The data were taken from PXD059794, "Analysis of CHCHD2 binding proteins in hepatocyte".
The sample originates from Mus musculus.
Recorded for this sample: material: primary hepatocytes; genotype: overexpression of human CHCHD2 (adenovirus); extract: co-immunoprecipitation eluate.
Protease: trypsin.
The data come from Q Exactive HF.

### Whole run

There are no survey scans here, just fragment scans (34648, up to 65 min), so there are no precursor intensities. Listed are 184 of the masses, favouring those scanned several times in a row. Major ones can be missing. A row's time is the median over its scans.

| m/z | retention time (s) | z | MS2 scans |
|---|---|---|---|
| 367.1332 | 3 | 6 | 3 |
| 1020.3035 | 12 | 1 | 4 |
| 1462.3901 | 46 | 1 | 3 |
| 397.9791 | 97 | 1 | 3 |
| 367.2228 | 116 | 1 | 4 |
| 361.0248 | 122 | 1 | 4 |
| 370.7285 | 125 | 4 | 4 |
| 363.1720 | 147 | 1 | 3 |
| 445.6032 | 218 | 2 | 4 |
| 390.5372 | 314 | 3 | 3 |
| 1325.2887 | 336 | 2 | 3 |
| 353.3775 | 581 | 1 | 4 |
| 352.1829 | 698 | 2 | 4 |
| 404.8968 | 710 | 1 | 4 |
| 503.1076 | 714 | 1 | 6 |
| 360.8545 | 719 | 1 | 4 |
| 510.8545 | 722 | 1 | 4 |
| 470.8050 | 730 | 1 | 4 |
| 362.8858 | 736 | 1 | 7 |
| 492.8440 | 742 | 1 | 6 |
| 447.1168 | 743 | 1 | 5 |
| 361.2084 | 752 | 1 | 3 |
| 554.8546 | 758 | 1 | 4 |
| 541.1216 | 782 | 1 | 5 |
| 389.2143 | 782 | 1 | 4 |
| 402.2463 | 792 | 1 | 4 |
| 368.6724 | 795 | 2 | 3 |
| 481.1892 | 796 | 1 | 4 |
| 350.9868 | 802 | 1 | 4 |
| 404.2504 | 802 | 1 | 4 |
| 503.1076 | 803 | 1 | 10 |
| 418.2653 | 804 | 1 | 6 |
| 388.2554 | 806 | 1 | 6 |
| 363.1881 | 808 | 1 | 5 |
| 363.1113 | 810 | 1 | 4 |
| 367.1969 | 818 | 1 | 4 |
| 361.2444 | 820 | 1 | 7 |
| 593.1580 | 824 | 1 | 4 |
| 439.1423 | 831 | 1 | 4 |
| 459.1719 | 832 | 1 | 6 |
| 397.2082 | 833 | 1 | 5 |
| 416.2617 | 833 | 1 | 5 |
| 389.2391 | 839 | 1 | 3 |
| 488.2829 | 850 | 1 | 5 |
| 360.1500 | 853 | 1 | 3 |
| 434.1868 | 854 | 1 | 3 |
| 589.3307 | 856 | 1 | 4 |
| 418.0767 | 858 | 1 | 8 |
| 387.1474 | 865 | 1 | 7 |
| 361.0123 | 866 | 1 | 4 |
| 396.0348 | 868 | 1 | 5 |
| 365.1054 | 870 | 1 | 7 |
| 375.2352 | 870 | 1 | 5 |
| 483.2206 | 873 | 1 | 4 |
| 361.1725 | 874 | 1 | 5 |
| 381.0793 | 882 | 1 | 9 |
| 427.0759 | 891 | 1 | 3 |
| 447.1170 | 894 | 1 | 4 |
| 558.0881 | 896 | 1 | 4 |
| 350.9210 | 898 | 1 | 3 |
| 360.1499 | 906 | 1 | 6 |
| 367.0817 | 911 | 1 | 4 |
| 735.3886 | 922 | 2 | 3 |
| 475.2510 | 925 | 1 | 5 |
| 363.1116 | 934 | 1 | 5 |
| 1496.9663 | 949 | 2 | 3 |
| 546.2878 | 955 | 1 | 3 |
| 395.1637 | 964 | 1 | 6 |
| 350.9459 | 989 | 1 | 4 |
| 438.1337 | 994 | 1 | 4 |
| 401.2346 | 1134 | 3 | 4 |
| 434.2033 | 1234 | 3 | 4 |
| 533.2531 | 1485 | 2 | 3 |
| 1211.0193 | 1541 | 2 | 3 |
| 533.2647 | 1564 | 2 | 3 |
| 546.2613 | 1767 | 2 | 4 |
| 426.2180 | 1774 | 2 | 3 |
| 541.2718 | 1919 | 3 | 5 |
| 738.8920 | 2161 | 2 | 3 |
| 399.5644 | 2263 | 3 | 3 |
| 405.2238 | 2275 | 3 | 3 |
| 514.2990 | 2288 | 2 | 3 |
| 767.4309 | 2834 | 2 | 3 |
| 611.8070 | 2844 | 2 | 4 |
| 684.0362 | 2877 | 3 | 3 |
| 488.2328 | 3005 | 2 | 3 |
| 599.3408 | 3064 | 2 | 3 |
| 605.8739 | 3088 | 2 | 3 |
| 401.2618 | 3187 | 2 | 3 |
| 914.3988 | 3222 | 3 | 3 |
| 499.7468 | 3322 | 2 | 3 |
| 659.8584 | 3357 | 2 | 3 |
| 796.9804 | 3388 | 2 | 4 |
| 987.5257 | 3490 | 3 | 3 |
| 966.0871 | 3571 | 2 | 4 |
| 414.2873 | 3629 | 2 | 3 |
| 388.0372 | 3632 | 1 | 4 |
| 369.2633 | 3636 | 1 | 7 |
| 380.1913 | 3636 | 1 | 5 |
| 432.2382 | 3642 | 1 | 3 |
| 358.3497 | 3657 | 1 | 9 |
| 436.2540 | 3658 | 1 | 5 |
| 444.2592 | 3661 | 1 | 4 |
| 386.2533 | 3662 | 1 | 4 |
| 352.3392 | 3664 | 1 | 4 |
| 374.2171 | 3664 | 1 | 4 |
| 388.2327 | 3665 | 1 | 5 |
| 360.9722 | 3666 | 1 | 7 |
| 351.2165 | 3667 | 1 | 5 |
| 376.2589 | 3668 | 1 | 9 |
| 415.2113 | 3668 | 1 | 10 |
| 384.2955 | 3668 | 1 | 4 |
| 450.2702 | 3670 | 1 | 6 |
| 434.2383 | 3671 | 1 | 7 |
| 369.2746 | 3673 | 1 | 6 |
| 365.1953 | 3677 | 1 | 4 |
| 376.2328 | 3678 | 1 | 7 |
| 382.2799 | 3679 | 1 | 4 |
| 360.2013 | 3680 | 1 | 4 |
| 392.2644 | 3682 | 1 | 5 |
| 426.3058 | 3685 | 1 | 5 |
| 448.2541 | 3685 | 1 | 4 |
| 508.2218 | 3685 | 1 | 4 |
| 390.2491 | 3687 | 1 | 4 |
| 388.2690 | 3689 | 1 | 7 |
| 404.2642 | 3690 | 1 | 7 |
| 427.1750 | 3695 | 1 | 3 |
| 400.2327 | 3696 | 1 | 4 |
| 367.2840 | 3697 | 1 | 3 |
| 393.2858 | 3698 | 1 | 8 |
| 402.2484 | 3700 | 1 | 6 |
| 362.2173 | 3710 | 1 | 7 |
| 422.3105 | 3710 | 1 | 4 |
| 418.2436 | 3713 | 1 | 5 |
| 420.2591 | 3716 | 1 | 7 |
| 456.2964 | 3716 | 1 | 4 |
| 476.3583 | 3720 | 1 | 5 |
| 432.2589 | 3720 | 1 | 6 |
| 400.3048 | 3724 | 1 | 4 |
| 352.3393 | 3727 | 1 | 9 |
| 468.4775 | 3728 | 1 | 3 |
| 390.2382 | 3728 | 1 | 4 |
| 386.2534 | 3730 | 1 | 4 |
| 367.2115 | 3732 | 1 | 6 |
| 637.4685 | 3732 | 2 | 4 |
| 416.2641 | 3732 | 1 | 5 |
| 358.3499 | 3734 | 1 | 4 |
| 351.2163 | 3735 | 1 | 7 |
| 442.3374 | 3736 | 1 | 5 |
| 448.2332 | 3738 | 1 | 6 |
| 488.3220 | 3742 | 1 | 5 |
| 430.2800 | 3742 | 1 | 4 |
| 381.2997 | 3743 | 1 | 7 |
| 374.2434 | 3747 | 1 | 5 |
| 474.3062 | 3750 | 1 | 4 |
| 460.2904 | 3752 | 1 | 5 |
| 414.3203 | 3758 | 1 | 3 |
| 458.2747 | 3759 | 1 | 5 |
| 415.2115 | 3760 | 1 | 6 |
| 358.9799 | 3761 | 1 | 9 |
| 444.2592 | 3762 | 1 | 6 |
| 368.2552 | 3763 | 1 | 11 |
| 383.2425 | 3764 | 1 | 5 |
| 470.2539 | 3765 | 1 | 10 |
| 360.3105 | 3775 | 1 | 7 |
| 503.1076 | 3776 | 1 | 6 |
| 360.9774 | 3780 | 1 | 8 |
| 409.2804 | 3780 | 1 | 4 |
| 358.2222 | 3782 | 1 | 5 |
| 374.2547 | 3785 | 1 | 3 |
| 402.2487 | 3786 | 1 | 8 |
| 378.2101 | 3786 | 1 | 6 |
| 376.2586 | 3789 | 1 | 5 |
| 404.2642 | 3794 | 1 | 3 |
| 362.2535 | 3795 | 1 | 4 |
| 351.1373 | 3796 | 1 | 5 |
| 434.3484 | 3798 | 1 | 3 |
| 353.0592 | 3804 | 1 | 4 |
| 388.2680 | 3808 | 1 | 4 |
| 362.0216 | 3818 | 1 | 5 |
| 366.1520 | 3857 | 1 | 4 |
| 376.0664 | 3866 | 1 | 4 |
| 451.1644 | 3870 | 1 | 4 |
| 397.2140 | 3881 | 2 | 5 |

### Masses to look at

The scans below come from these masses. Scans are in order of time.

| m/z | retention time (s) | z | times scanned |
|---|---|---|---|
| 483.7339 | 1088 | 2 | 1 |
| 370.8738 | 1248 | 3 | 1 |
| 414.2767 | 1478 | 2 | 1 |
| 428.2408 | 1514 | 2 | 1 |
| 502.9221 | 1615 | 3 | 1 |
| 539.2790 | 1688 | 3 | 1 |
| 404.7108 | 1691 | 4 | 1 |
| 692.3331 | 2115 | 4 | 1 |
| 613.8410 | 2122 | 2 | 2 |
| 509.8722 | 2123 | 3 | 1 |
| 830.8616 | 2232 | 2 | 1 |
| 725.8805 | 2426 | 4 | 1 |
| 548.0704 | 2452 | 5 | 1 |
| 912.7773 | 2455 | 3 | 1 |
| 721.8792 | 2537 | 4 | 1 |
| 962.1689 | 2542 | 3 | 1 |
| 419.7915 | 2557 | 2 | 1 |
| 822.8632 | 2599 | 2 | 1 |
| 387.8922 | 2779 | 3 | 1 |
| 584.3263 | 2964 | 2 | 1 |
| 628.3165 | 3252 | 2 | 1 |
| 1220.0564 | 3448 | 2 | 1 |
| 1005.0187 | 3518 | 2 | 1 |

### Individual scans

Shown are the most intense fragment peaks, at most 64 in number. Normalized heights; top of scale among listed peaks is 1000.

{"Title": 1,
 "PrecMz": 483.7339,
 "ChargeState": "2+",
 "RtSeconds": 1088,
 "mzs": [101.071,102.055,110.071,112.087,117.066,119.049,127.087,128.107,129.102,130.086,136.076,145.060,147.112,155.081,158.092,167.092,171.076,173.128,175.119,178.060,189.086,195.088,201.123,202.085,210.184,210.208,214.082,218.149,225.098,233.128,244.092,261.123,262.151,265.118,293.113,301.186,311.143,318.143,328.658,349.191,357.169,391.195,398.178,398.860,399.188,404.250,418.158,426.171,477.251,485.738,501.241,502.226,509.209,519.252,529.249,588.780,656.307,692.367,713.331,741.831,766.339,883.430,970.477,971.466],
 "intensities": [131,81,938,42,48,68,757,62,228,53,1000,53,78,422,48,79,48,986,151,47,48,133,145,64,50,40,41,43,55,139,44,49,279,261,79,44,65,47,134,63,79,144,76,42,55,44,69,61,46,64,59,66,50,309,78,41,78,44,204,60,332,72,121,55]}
First choice: TVSSDQMAK
Est. probability: 0.80
Identified fragments:
101.071	immonium Q
129.102	y1-H2O
130.086	y1-NH3
147.112	y1
173.128	a2
201.123	b2
218.149	y2
349.191	y3
477.251	y4
766.339	y7

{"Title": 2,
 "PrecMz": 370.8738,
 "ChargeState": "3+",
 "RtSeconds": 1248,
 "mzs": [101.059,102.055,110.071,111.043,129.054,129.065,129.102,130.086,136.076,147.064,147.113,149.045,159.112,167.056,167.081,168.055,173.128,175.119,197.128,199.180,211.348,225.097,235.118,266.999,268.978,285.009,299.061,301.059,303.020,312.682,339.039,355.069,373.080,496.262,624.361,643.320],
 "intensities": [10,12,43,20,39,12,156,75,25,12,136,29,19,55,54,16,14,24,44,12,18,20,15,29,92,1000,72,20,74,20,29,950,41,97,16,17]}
First choice: EMLLKPHSR
Est. probability: 0.90
Identified fragments:
102.055	a1
110.071	immonium H
175.119	y1
312.682	y5 2+
496.262	y4
624.361	y5

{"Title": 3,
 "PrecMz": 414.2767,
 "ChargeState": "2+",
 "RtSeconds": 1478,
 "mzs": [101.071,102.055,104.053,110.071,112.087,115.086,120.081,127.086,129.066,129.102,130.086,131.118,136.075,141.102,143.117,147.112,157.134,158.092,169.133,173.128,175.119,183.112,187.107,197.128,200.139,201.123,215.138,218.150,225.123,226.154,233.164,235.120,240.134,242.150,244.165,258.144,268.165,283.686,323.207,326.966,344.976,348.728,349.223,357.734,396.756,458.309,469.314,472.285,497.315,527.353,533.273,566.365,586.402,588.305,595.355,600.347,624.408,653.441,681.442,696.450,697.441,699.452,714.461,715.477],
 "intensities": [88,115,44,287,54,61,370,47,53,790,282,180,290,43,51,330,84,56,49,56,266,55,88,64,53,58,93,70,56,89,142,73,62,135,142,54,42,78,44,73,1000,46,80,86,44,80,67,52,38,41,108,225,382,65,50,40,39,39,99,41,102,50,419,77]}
First choice: LQKVLAR
Est. probability: 0.80
Identified fragments:
101.071	immonium Q
112.087	immonium R-NH3
158.092	y1-NH3
175.119	y1
225.123	b2-NH3
226.154	b4-H2O 2+
242.150	b2
349.223	y6-NH3 2+
357.734	y6 2+
458.309	y4
469.314	b4
586.402	y5
697.441	y6-NH3
714.461	y6

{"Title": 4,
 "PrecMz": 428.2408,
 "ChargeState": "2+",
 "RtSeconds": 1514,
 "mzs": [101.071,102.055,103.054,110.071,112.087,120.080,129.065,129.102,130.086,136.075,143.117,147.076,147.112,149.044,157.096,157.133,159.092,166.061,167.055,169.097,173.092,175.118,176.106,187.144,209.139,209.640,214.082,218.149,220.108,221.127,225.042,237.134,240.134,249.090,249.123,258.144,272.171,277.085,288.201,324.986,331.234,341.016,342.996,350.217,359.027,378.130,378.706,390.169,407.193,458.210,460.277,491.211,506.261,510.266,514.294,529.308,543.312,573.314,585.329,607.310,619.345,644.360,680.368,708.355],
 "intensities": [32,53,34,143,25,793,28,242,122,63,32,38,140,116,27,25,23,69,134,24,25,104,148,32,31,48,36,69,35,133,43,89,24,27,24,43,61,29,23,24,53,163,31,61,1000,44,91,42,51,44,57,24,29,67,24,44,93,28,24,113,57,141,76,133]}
First choice: VHLVMEK
Est. probability: 0.99
Identified fragments:
102.055	immonium E
110.071	immonium H
129.102	y1-H2O
130.086	y1-NH3
147.112	y1
209.139	a2
237.134	b2
258.144	y2-H2O
350.217	b3
378.706	y6 2+
390.169	y3-NH3
407.193	y3
506.261	y4
619.345	y5
Probable second peptide in the scan: FTM[Oxidation]ELAK [z=2] - y2 218.149, b2 249.123, y3 331.234, y4 460.277, y5 607.310, y6 708.355

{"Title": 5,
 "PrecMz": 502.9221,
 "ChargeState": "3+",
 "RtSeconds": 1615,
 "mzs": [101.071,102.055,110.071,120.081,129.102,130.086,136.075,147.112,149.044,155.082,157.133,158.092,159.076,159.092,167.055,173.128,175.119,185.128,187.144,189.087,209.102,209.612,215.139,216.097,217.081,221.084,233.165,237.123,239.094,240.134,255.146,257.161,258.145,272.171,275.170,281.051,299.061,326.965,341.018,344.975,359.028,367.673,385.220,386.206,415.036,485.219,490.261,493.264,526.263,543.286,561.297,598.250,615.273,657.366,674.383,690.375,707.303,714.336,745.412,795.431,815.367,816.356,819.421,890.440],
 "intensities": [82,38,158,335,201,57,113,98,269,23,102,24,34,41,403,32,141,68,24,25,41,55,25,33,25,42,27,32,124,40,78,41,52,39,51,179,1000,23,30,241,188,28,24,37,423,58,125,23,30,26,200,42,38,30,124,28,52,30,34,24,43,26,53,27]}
First choice: QKQDDFALASQQK
Est. probability: 0.99
Identified fragments:
101.071	a1
120.081	b2-H2O 2+
129.102	y1-H2O
130.086	y1-NH3
147.112	y1
237.123	y4-NH3 2+
240.134	b2-NH3
257.161	b2
258.145	y2-NH3
275.170	y2
385.220	b3
386.206	y3-NH3
490.261	y4
543.286	y5-H2O
561.297	y5
598.250	b5-NH3
615.273	b5
674.383	y6
745.412	y7
815.367	b7-H2O
816.356	b7-NH3

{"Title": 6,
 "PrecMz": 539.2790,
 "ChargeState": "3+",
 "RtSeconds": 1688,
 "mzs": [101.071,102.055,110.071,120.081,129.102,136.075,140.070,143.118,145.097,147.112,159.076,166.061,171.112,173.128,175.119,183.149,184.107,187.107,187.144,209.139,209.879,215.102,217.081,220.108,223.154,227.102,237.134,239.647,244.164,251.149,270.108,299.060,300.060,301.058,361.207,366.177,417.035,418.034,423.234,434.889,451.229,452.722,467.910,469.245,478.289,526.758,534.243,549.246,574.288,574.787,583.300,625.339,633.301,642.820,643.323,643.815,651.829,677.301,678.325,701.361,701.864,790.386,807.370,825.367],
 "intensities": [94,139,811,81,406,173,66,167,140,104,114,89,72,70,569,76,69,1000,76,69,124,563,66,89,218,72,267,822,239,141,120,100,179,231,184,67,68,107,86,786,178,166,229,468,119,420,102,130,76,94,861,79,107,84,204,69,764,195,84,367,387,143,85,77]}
First choice: DVVHIDSEKDFRR
Est. probability: 0.99
Identified fragments:
102.055	immonium E
110.071	immonium H
120.081	immonium F
175.119	y1
187.107	a2
209.139	internal VH-CO
215.102	b2
217.081	internal SE
223.154	internal HI-CO
237.134	internal VH
239.647	y3 2+
251.149	internal HI
361.207	y5 2+
366.177	internal HID
423.234	a4
434.889	y10 3+
451.229	b4
467.910	y11 3+
469.245	y7 2+
478.289	y3
526.758	y8 2+
574.787	y9-NH3 2+
583.300	y9 2+
642.820	y10-H2O 2+
651.829	y10 2+
701.361	y11 2+
701.864	y11 2+ iso1

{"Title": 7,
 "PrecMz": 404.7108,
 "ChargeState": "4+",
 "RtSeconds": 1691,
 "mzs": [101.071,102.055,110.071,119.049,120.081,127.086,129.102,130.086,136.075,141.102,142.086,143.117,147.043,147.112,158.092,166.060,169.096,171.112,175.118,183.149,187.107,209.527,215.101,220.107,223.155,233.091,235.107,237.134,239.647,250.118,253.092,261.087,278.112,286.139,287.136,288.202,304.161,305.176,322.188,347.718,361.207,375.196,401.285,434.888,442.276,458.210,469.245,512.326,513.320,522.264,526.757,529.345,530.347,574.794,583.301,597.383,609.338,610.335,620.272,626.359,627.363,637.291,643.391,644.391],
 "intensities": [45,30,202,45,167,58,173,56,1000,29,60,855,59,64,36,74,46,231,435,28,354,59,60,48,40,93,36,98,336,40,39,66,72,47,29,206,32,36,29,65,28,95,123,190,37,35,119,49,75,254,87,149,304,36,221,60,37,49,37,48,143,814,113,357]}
Same neutral mass as scan 6, in a different charge state and at about the same time. Shared peaks include that scan's b2, y1, y3 2+, y5 2+, y7 2+, y8 2+, y9 2+ and y10 3+.
First choice: DVVHIDSEKDFRR
Est. probability: 0.99
Identified fragments:
102.055	immonium E
110.071	immonium H
120.081	immonium F
158.092	y1-NH3
175.118	y1
187.107	a2
215.101	b2
239.647	y3 2+
361.207	y5 2+
434.888	y10 3+
469.245	y7 2+
526.757	y8 2+
583.301	y9 2+

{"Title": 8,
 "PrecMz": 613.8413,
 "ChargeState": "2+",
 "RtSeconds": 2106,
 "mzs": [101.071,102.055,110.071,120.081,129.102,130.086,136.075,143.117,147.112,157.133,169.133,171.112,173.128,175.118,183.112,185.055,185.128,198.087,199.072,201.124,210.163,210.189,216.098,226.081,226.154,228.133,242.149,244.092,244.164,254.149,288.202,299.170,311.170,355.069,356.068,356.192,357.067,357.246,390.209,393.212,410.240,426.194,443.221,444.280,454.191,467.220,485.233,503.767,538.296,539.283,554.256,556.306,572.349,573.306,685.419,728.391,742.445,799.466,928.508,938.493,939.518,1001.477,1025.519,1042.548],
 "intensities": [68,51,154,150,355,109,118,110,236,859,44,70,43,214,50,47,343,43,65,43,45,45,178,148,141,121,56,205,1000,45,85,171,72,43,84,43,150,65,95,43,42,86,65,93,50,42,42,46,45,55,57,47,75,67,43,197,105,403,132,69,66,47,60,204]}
First choice: ALNEGGLQSIPK
Est. probability: 0.99
Identified fragments:
101.071	immonium Q
102.055	immonium E
129.102	y1-H2O
130.086	y1-NH3
143.117	internal GL-CO
147.112	y1
157.133	a2
171.112	internal GL
173.128	internal SI-CO
183.112	internal SI-H2O
185.128	b2
198.087	internal QS-H2O
201.124	internal SI
216.098	internal QS
226.081	internal NE-H2O
226.154	y2-H2O
228.133	internal LN
242.149	internal LQ
244.092	internal NE
244.164	y2
299.170	b3
356.192	internal GGLQ
357.246	y3
444.280	y4
467.220	b5-H2O
485.233	b5
685.419	y6
742.445	y7
799.466	y8
928.508	y9
1025.519	y10-NH3
1042.548	y10

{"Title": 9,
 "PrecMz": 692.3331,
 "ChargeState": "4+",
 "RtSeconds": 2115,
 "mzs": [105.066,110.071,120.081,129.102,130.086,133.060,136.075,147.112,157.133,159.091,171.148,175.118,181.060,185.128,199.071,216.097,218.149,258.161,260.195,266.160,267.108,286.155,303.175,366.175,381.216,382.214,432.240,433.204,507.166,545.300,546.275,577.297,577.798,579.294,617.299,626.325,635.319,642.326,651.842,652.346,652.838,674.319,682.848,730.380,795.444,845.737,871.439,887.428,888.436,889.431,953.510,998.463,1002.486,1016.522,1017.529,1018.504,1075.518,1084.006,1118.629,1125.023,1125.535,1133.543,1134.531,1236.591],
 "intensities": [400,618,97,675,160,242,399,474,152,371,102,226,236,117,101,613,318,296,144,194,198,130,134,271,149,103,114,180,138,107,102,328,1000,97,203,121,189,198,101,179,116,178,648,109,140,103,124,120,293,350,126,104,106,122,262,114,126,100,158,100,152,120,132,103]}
First choice: not identified

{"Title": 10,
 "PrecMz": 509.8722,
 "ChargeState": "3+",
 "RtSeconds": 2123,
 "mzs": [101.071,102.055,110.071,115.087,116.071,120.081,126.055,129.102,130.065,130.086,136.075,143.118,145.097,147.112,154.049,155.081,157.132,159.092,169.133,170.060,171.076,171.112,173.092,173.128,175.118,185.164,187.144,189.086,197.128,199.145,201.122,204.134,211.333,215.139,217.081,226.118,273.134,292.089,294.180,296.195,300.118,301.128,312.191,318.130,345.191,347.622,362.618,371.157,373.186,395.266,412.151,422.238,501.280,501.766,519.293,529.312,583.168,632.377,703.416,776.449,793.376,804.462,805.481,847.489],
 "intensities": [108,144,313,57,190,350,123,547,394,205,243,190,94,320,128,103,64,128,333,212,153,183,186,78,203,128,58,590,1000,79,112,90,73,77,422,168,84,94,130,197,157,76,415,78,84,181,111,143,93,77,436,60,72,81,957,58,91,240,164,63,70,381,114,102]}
First choice: unidentified

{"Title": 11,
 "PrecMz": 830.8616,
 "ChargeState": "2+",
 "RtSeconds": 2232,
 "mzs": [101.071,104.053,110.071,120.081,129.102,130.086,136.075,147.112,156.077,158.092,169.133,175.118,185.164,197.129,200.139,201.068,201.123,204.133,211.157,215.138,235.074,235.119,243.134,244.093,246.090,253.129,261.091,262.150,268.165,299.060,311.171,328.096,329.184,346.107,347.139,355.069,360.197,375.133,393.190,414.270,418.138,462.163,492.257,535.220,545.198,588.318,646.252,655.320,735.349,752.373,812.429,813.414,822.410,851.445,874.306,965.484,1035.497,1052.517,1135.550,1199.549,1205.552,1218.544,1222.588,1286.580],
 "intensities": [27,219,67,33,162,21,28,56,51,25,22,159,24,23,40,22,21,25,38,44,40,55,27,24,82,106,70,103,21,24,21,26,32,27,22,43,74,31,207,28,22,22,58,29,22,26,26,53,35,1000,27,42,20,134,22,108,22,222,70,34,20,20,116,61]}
First choice: GGMESM[Oxidation]SNVPYVMSR
Est. probability: 0.99
Identified fragments:
104.053	immonium M
136.075	immonium Y
158.092	y1-NH3
169.133	internal VP-CO
175.118	y1
197.129	internal VP
235.074	internal SM[Oxidation]
246.090	b3
261.091	internal ME
262.150	y2
311.171	internal NVP
347.139	a4
375.133	b4
393.190	y3
462.163	b5
492.257	y4
545.198	b6-CH4SO
655.320	y5
735.349	y6-NH3
752.373	y6
851.445	y7
965.484	y8
1035.497	y9-NH3
1052.517	y9
1135.550	y10-CH4SO
1199.549	y10
1222.588	y11-CH4SO
1286.580	y11

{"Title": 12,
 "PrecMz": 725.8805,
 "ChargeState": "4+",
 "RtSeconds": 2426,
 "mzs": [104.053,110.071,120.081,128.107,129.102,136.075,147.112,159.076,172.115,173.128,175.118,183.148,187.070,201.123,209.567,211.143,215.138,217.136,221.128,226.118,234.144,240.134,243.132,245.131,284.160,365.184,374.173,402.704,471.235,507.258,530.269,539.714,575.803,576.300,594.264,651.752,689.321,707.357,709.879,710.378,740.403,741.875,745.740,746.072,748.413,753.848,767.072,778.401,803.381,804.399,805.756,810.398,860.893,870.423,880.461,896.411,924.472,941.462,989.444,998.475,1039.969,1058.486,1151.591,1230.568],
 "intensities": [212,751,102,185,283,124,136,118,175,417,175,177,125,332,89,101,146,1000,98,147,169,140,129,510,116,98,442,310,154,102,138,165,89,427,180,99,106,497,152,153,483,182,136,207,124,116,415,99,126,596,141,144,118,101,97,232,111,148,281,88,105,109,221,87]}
First choice: MLEIDPQKVNIHGGAVSLGHPIGM[Oxidation]SGAR
Est. probability: 0.90
Identified fragments:
104.053	immonium M
110.071	immonium H
173.128	internal SL-CO
175.118	y1
183.148	internal PI-CO
201.123	internal SL
211.143	internal PI
215.138	internal LE-CO
217.136	a2
226.118	internal PQ
243.132	internal LE
245.131	b2
374.173	b3
402.704	y8 2+
471.235	y9 2+
530.269	y6-CH4SO
575.803	b10-H2O 2+
594.264	y6
709.879	b12 2+
710.378	b12 2+ iso1
740.403	y8-CH4SO
741.875	y16 2+
767.072	y23 3+
778.401	y17-CH4SO 2+
804.399	y8
810.398	y17 2+
941.462	y9
998.475	y10

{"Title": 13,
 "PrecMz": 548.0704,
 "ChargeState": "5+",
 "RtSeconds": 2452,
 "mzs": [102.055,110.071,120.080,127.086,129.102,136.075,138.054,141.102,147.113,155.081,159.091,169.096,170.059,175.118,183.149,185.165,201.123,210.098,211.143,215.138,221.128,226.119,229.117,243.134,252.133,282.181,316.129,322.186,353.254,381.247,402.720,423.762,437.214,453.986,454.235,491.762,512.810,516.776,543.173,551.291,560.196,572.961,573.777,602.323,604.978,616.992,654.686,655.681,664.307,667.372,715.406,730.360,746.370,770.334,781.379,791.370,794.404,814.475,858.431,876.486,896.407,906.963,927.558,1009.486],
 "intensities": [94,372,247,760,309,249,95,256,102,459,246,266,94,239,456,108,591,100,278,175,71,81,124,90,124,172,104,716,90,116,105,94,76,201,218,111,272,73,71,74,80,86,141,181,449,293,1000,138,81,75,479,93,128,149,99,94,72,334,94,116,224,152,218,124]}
First choice: GPPLWEEDPGAKDVVHIDSEKDFR
Est. probability: 0.99
Identified fragments:
102.055	immonium E
110.071	immonium H
120.080	immonium F
127.086	a2
155.081	b2
159.091	immonium W
175.118	y1
226.119	internal PGA
252.133	b3
322.186	y2
437.214	y3
551.291	b5
560.196	internal WEED
573.777	y9 2+
604.978	y16 3+
730.360	y12 2+
770.334	internal PLWEED
781.379	y6
791.370	y20 3+
794.404	y13 2+
858.431	y15 2+
896.407	y7
906.963	y16 2+
1009.486	y8
Probable second peptide in the scan: APLVLEQGLR [z=2] - b2 169.096, b3 282.181, b4 381.247, y5 602.323, y6 715.406, y7 814.475, y8 927.558

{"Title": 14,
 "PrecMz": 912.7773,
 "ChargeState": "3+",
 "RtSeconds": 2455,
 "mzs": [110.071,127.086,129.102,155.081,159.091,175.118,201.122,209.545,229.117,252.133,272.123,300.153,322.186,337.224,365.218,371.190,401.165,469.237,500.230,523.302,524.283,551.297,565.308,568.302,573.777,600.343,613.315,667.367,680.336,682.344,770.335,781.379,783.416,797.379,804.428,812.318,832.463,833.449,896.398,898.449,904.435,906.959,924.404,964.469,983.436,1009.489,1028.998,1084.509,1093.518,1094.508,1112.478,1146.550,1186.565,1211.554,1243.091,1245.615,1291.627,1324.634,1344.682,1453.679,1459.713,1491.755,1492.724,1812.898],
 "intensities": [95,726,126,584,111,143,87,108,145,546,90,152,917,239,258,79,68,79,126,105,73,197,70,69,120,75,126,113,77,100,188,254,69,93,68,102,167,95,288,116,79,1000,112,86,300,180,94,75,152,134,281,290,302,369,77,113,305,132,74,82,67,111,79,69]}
The same neutral mass as scan 13, at another charge and at about the same time. Shared peaks include that scan's b5, y1, y2, y6, y7, y8, y9 2+ and y16 2+.
First choice: GPPLWEEDPGAKDVVHIDSEKDFR
Est. probability: 0.99
Identified fragments:
110.071	immonium H
127.086	a2
155.081	b2
159.091	immonium W
175.118	y1
201.122	internal ID-CO
229.117	internal ID
252.133	b3
322.186	y2
337.224	a4
365.218	b4
469.237	internal PGAKD
523.302	a5
551.297	b5
565.308	y4
568.302	internal PGAKDV
573.777	y9 2+
680.336	b6
770.335	internal PLWEED
781.379	y6
896.398	y7
898.449	y16-NH3 2+
906.959	y16 2+
924.404	b8
964.469	y17 2+
1009.489	y8
1028.998	y18 2+
1084.509	y19-H2O 2+
1093.518	y19 2+
1146.550	y9
1186.565	y20 2+
1243.091	y21 2+
1245.615	y10
1291.627	y22 2+
1344.682	y11
1459.713	y12
1812.898	y16

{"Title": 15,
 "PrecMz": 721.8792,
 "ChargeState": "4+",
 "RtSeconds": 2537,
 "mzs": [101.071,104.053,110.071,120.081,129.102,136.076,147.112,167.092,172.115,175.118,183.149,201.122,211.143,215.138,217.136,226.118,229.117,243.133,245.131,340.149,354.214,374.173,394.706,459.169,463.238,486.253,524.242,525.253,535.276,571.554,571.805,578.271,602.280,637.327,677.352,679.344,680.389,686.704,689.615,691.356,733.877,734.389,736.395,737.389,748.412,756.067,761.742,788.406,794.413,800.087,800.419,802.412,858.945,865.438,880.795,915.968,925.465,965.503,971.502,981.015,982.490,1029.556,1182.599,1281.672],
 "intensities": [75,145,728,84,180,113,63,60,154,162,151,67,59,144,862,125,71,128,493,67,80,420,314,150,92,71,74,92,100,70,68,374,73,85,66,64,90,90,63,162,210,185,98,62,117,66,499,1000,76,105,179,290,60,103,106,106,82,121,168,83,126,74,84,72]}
Relative to scan 12, the neutral mass is about 16.01 Da lighter. Recurring here: scan 12's b2, b3 and y1. Moved by the same mass, divided by the ion's charge: that scan's y6 to 578.271, y8 to 788.406, y8 2+ to 394.706, y9 to 925.465, y9 2+ to 463.238.
First choice: MLEIDPQKVNIHGGAVSLGHPIGMSGAR
Est. probability: 0.99
Identified fragments:
101.071	immonium Q
104.053	immonium M
110.071	immonium H
175.118	y1
183.149	internal PI-CO
201.122	internal SL
211.143	internal PI
215.138	internal LE-CO
217.136	a2
226.118	internal PQ
229.117	internal ID
243.133	internal LE
245.131	b2
354.214	internal PQK
374.173	b3
394.706	y8 2+
463.238	y9 2+
535.276	b15 3+
578.271	y6
602.280	b5
686.704	y21 3+
691.356	y7
733.877	y16 2+
761.742	y23 3+
788.406	y8
800.087	y24 3+
800.419	y24 3+ iso1
802.412	b15 2+
858.945	y18 2+
880.795	y26 3+
915.968	y19 2+
925.465	y9
965.503	y20 2+
971.502	b19-H2O 2+
982.490	y10
1029.556	y21 2+
1182.599	y12
1281.672	b11

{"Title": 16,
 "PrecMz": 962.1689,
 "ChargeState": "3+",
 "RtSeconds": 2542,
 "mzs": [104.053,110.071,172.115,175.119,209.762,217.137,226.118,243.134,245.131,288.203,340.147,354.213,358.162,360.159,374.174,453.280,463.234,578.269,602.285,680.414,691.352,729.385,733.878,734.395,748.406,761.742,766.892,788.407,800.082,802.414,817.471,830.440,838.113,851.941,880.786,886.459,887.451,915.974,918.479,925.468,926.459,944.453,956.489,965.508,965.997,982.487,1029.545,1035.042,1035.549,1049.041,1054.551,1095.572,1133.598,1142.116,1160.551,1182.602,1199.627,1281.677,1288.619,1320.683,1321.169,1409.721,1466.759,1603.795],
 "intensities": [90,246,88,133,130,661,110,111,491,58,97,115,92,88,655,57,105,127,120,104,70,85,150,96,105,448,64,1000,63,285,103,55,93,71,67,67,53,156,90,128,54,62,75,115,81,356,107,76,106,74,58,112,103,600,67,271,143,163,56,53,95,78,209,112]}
The same neutral mass as scan 15, at another charge and at about the same time. The peaks in common include that scan's y9 2+, y10, y12, y16 2+, y19 2+, y20 2+, y21 2+ and y26 3+.
First choice: MLEIDPQKVNIHGGAVSLGHPIGMSGAR
Est. probability: 0.99
Identified fragments:
104.053	immonium M
110.071	immonium H
175.119	y1
217.137	a2
226.118	internal PQ
243.134	internal LE
245.131	b2
340.147	internal EID-H2O
354.213	internal PQK
358.162	internal EID
374.174	b3
453.280	internal PQKV
463.234	y9 2+
578.269	y6
602.285	b5
691.352	y7
729.385	b13-H2O 2+
733.878	y16 2+
766.892	b14 2+
788.407	y8
802.414	b15 2+
851.941	b16 2+
880.786	y26 3+
886.459	b17-H2O 2+
915.974	y19 2+
925.468	y9
956.489	parent-NH3 3+
965.508	y20 2+
982.487	y10
1029.545	y21 2+
1049.041	b20 2+
1054.551	b9
1095.572	y11
1133.598	y23-NH3 2+
1142.116	y23 2+
1182.602	y12
1199.627	y24 2+
1281.677	b11
1320.683	y26 2+
1409.721	y15
1466.759	y16
1603.795	b15

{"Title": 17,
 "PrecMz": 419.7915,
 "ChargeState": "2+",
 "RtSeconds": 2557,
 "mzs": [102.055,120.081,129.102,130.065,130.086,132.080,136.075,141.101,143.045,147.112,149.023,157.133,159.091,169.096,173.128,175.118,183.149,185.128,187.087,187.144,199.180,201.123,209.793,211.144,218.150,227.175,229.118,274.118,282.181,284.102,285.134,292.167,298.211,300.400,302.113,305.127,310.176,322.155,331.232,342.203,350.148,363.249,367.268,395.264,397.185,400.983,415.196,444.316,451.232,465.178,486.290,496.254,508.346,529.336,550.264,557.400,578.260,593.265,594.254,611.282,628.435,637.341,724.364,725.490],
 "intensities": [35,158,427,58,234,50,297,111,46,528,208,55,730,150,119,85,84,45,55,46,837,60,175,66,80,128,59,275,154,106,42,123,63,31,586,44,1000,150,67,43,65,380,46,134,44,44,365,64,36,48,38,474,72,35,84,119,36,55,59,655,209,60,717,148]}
First choice: ALLPILAK
Est. probability: 0.90
Identified fragments:
129.102	y1-H2O
130.086	y1-NH3
147.112	y1
157.133	a2
185.128	b2
201.123	y2-NH3
218.150	y2
298.211	b3
331.232	y3
367.268	a4
395.264	b4
444.316	y4
508.346	b5

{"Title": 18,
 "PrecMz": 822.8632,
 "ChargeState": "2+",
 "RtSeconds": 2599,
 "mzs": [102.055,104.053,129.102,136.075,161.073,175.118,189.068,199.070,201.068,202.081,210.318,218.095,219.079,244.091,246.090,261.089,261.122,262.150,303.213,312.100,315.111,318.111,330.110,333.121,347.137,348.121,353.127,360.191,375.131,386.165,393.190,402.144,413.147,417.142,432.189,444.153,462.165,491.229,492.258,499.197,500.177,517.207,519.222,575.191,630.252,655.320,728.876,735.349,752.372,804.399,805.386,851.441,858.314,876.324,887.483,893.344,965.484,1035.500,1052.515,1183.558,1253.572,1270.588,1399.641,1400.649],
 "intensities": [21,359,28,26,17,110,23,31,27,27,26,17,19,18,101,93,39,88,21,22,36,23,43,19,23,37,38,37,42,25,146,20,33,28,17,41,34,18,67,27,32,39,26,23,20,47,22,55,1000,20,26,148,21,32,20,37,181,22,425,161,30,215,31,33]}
Compared with scan 11, the neutral mass is about 16.00 Da lighter. Recurring here: that scan's y2, y3, y4, y5, y6, y7, y8 and y9. Moved by the same mass: that scan's y10 to 1183.558, y11 to 1270.588.
First choice: GGMESMSNVPYVMSR
Est. probability: 0.99
Identified fragments:
102.055	immonium E
104.053	immonium M
136.075	immonium Y
161.073	internal GM-CO
175.118	y1
189.068	internal GM
201.068	internal SM-H2O
202.081	internal SN
218.095	a3
219.079	internal SM
246.090	b3
261.089	internal ME
261.122	internal PY
262.150	y2
315.111	internal MSN-H2O
318.111	internal GME
330.110	internal MES-H2O
333.121	internal MSN
347.137	a4
348.121	internal MES
360.191	internal VPY
375.131	b4
393.190	y3
432.189	internal MSNV
444.153	b5-H2O
462.165	b5
491.229	internal PYVM
492.258	y4
575.191	b6-H2O
655.320	y5
735.349	y6-NH3
752.372	y6
851.441	y7
876.324	b9-NH3
893.344	b9
965.484	y8
1052.515	y9
1183.558	y10
1270.588	y11
1399.641	y12
1400.649	y12 iso1

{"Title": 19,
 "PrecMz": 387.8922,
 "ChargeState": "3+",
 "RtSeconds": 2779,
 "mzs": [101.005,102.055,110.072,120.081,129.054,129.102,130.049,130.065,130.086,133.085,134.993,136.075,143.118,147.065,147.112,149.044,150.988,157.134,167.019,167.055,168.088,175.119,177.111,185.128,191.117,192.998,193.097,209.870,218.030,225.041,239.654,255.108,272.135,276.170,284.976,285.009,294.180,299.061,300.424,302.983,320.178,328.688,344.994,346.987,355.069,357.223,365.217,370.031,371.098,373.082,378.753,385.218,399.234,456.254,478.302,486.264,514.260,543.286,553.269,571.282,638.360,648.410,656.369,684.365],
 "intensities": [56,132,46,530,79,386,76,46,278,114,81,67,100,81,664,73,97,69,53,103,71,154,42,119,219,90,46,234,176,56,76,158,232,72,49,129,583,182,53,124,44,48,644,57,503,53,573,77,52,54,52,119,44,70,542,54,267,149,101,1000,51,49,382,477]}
First choice: DRLEGLLAFK
Est. probability: 0.99
Identified fragments:
102.055	immonium E
120.081	immonium F
129.102	y1-H2O
130.086	y1-NH3
147.112	y1
157.134	internal LA-CO
185.128	internal LA
239.654	y4 2+
255.108	b2-NH3
272.135	b2
276.170	y2-H2O
294.180	y2
357.223	a3
365.217	y3
385.218	b3
399.234	internal RLE
456.254	internal RLEG
478.302	y4
486.264	a4
514.260	b4
543.286	a5
553.269	b5-H2O
571.282	b5
648.410	y6
656.369	a6
684.365	b6

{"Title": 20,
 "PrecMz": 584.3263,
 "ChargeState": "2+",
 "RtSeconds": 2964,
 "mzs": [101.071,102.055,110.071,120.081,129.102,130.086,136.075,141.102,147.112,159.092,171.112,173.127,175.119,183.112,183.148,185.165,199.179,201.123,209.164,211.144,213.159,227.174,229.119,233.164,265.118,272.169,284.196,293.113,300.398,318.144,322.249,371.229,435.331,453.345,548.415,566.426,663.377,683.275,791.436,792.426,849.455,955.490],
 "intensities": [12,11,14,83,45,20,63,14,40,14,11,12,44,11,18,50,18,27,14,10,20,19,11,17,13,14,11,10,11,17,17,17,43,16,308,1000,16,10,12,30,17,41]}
First choice: VLYEFVLER
Est. probability: 0.99
Identified fragments:
102.055	immonium E
120.081	immonium F
136.075	immonium Y
175.119	y1
185.165	a2
213.159	b2
663.377	y5
792.426	y6
955.490	y7

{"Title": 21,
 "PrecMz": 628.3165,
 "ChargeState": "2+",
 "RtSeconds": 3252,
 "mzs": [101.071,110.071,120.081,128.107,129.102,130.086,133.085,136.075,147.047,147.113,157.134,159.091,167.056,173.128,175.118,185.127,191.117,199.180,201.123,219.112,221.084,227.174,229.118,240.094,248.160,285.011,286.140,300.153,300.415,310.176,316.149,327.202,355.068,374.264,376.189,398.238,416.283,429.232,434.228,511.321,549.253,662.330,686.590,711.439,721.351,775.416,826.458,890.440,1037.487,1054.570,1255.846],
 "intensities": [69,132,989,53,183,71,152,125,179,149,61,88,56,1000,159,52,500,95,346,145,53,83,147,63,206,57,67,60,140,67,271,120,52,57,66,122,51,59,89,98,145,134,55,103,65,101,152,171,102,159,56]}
First choice: AFFDLIDADTK
Est. probability: 0.99
Identified fragments:
120.081	immonium F
129.102	y1-H2O
130.086	y1-NH3
147.113	y1
191.117	a2
219.112	b2
248.160	y2
300.153	internal IDA
434.228	y4
549.253	y5
662.330	y6
775.416	y7
890.440	y8

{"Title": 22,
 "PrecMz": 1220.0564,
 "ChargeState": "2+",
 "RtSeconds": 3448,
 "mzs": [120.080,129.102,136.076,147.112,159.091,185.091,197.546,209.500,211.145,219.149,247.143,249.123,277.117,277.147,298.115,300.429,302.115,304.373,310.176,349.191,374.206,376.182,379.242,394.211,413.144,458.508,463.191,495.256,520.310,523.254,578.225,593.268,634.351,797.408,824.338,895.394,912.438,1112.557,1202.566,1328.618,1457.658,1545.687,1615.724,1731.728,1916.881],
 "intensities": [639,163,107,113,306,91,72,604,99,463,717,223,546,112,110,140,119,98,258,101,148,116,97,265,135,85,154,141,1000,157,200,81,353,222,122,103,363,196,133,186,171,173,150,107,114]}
First choice: FVFEWDASEDTSIDYNPLYK
Est. probability: 0.99
Identified fragments:
120.080	immonium F
129.102	y1-H2O
136.076	immonium Y
147.112	y1
159.091	immonium W
211.145	internal PL
219.149	a2
247.143	b2
249.123	internal FE-CO
277.117	internal FE
310.176	y2
374.206	internal PLY
376.182	internal VFE
394.211	b3
463.191	internal FEW
495.256	a4
520.310	y4
523.254	b4
578.225	internal FEWD
634.351	y5
797.408	y6
895.394	b7
912.438	y7
1112.557	y9
1328.618	y11
1457.658	y12
1615.724	y14

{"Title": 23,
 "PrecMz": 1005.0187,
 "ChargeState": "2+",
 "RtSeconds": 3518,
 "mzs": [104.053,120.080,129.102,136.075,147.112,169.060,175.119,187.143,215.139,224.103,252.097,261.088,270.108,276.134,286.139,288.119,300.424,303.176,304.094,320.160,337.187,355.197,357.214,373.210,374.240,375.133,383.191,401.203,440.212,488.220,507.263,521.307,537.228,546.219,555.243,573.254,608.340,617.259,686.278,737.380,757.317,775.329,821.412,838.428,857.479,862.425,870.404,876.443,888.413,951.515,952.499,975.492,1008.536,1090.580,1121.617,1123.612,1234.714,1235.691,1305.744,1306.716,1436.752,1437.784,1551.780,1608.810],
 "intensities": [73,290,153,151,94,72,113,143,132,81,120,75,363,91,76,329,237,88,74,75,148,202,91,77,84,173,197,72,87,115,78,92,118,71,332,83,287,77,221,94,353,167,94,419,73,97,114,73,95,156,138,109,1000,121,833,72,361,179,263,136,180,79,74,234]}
First choice: unassigned

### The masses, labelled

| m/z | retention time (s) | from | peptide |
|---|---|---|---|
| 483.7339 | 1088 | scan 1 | TVSSDQMAK (uncertain) |
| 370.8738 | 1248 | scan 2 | EMLLKPHSR |
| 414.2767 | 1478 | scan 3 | LQKVLAR (uncertain) |
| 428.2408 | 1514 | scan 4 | VHLVMEK |
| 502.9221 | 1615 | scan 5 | QKQDDFALASQQK |
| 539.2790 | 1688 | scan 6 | DVVHIDSEKDFRR |
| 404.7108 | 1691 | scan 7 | DVVHIDSEKDFRR |
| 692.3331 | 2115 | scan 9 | unknown |
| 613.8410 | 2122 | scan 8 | ALNEGGLQSIPK |
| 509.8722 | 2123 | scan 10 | unknown |
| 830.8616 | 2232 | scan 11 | GGMESM[Oxidation]SNVPYVMSR |
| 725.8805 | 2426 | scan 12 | MLEIDPQKVNIHGGAVSLGHPIGM[Oxidation]SGAR |
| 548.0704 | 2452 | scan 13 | GPPLWEEDPGAKDVVHIDSEKDFR |
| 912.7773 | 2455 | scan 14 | GPPLWEEDPGAKDVVHIDSEKDFR |
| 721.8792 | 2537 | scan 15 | MLEIDPQKVNIHGGAVSLGHPIGMSGAR |
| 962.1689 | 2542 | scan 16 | MLEIDPQKVNIHGGAVSLGHPIGMSGAR |
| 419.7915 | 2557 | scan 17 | ALLPILAK |
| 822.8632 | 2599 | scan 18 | GGMESMSNVPYVMSR |
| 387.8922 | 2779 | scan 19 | DRLEGLLAFK |
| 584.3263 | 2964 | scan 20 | VLYEFVLER |
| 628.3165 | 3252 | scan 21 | AFFDLIDADTK |
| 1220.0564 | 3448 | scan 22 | FVFEWDASEDTSIDYNPLYK |
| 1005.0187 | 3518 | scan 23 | unknown |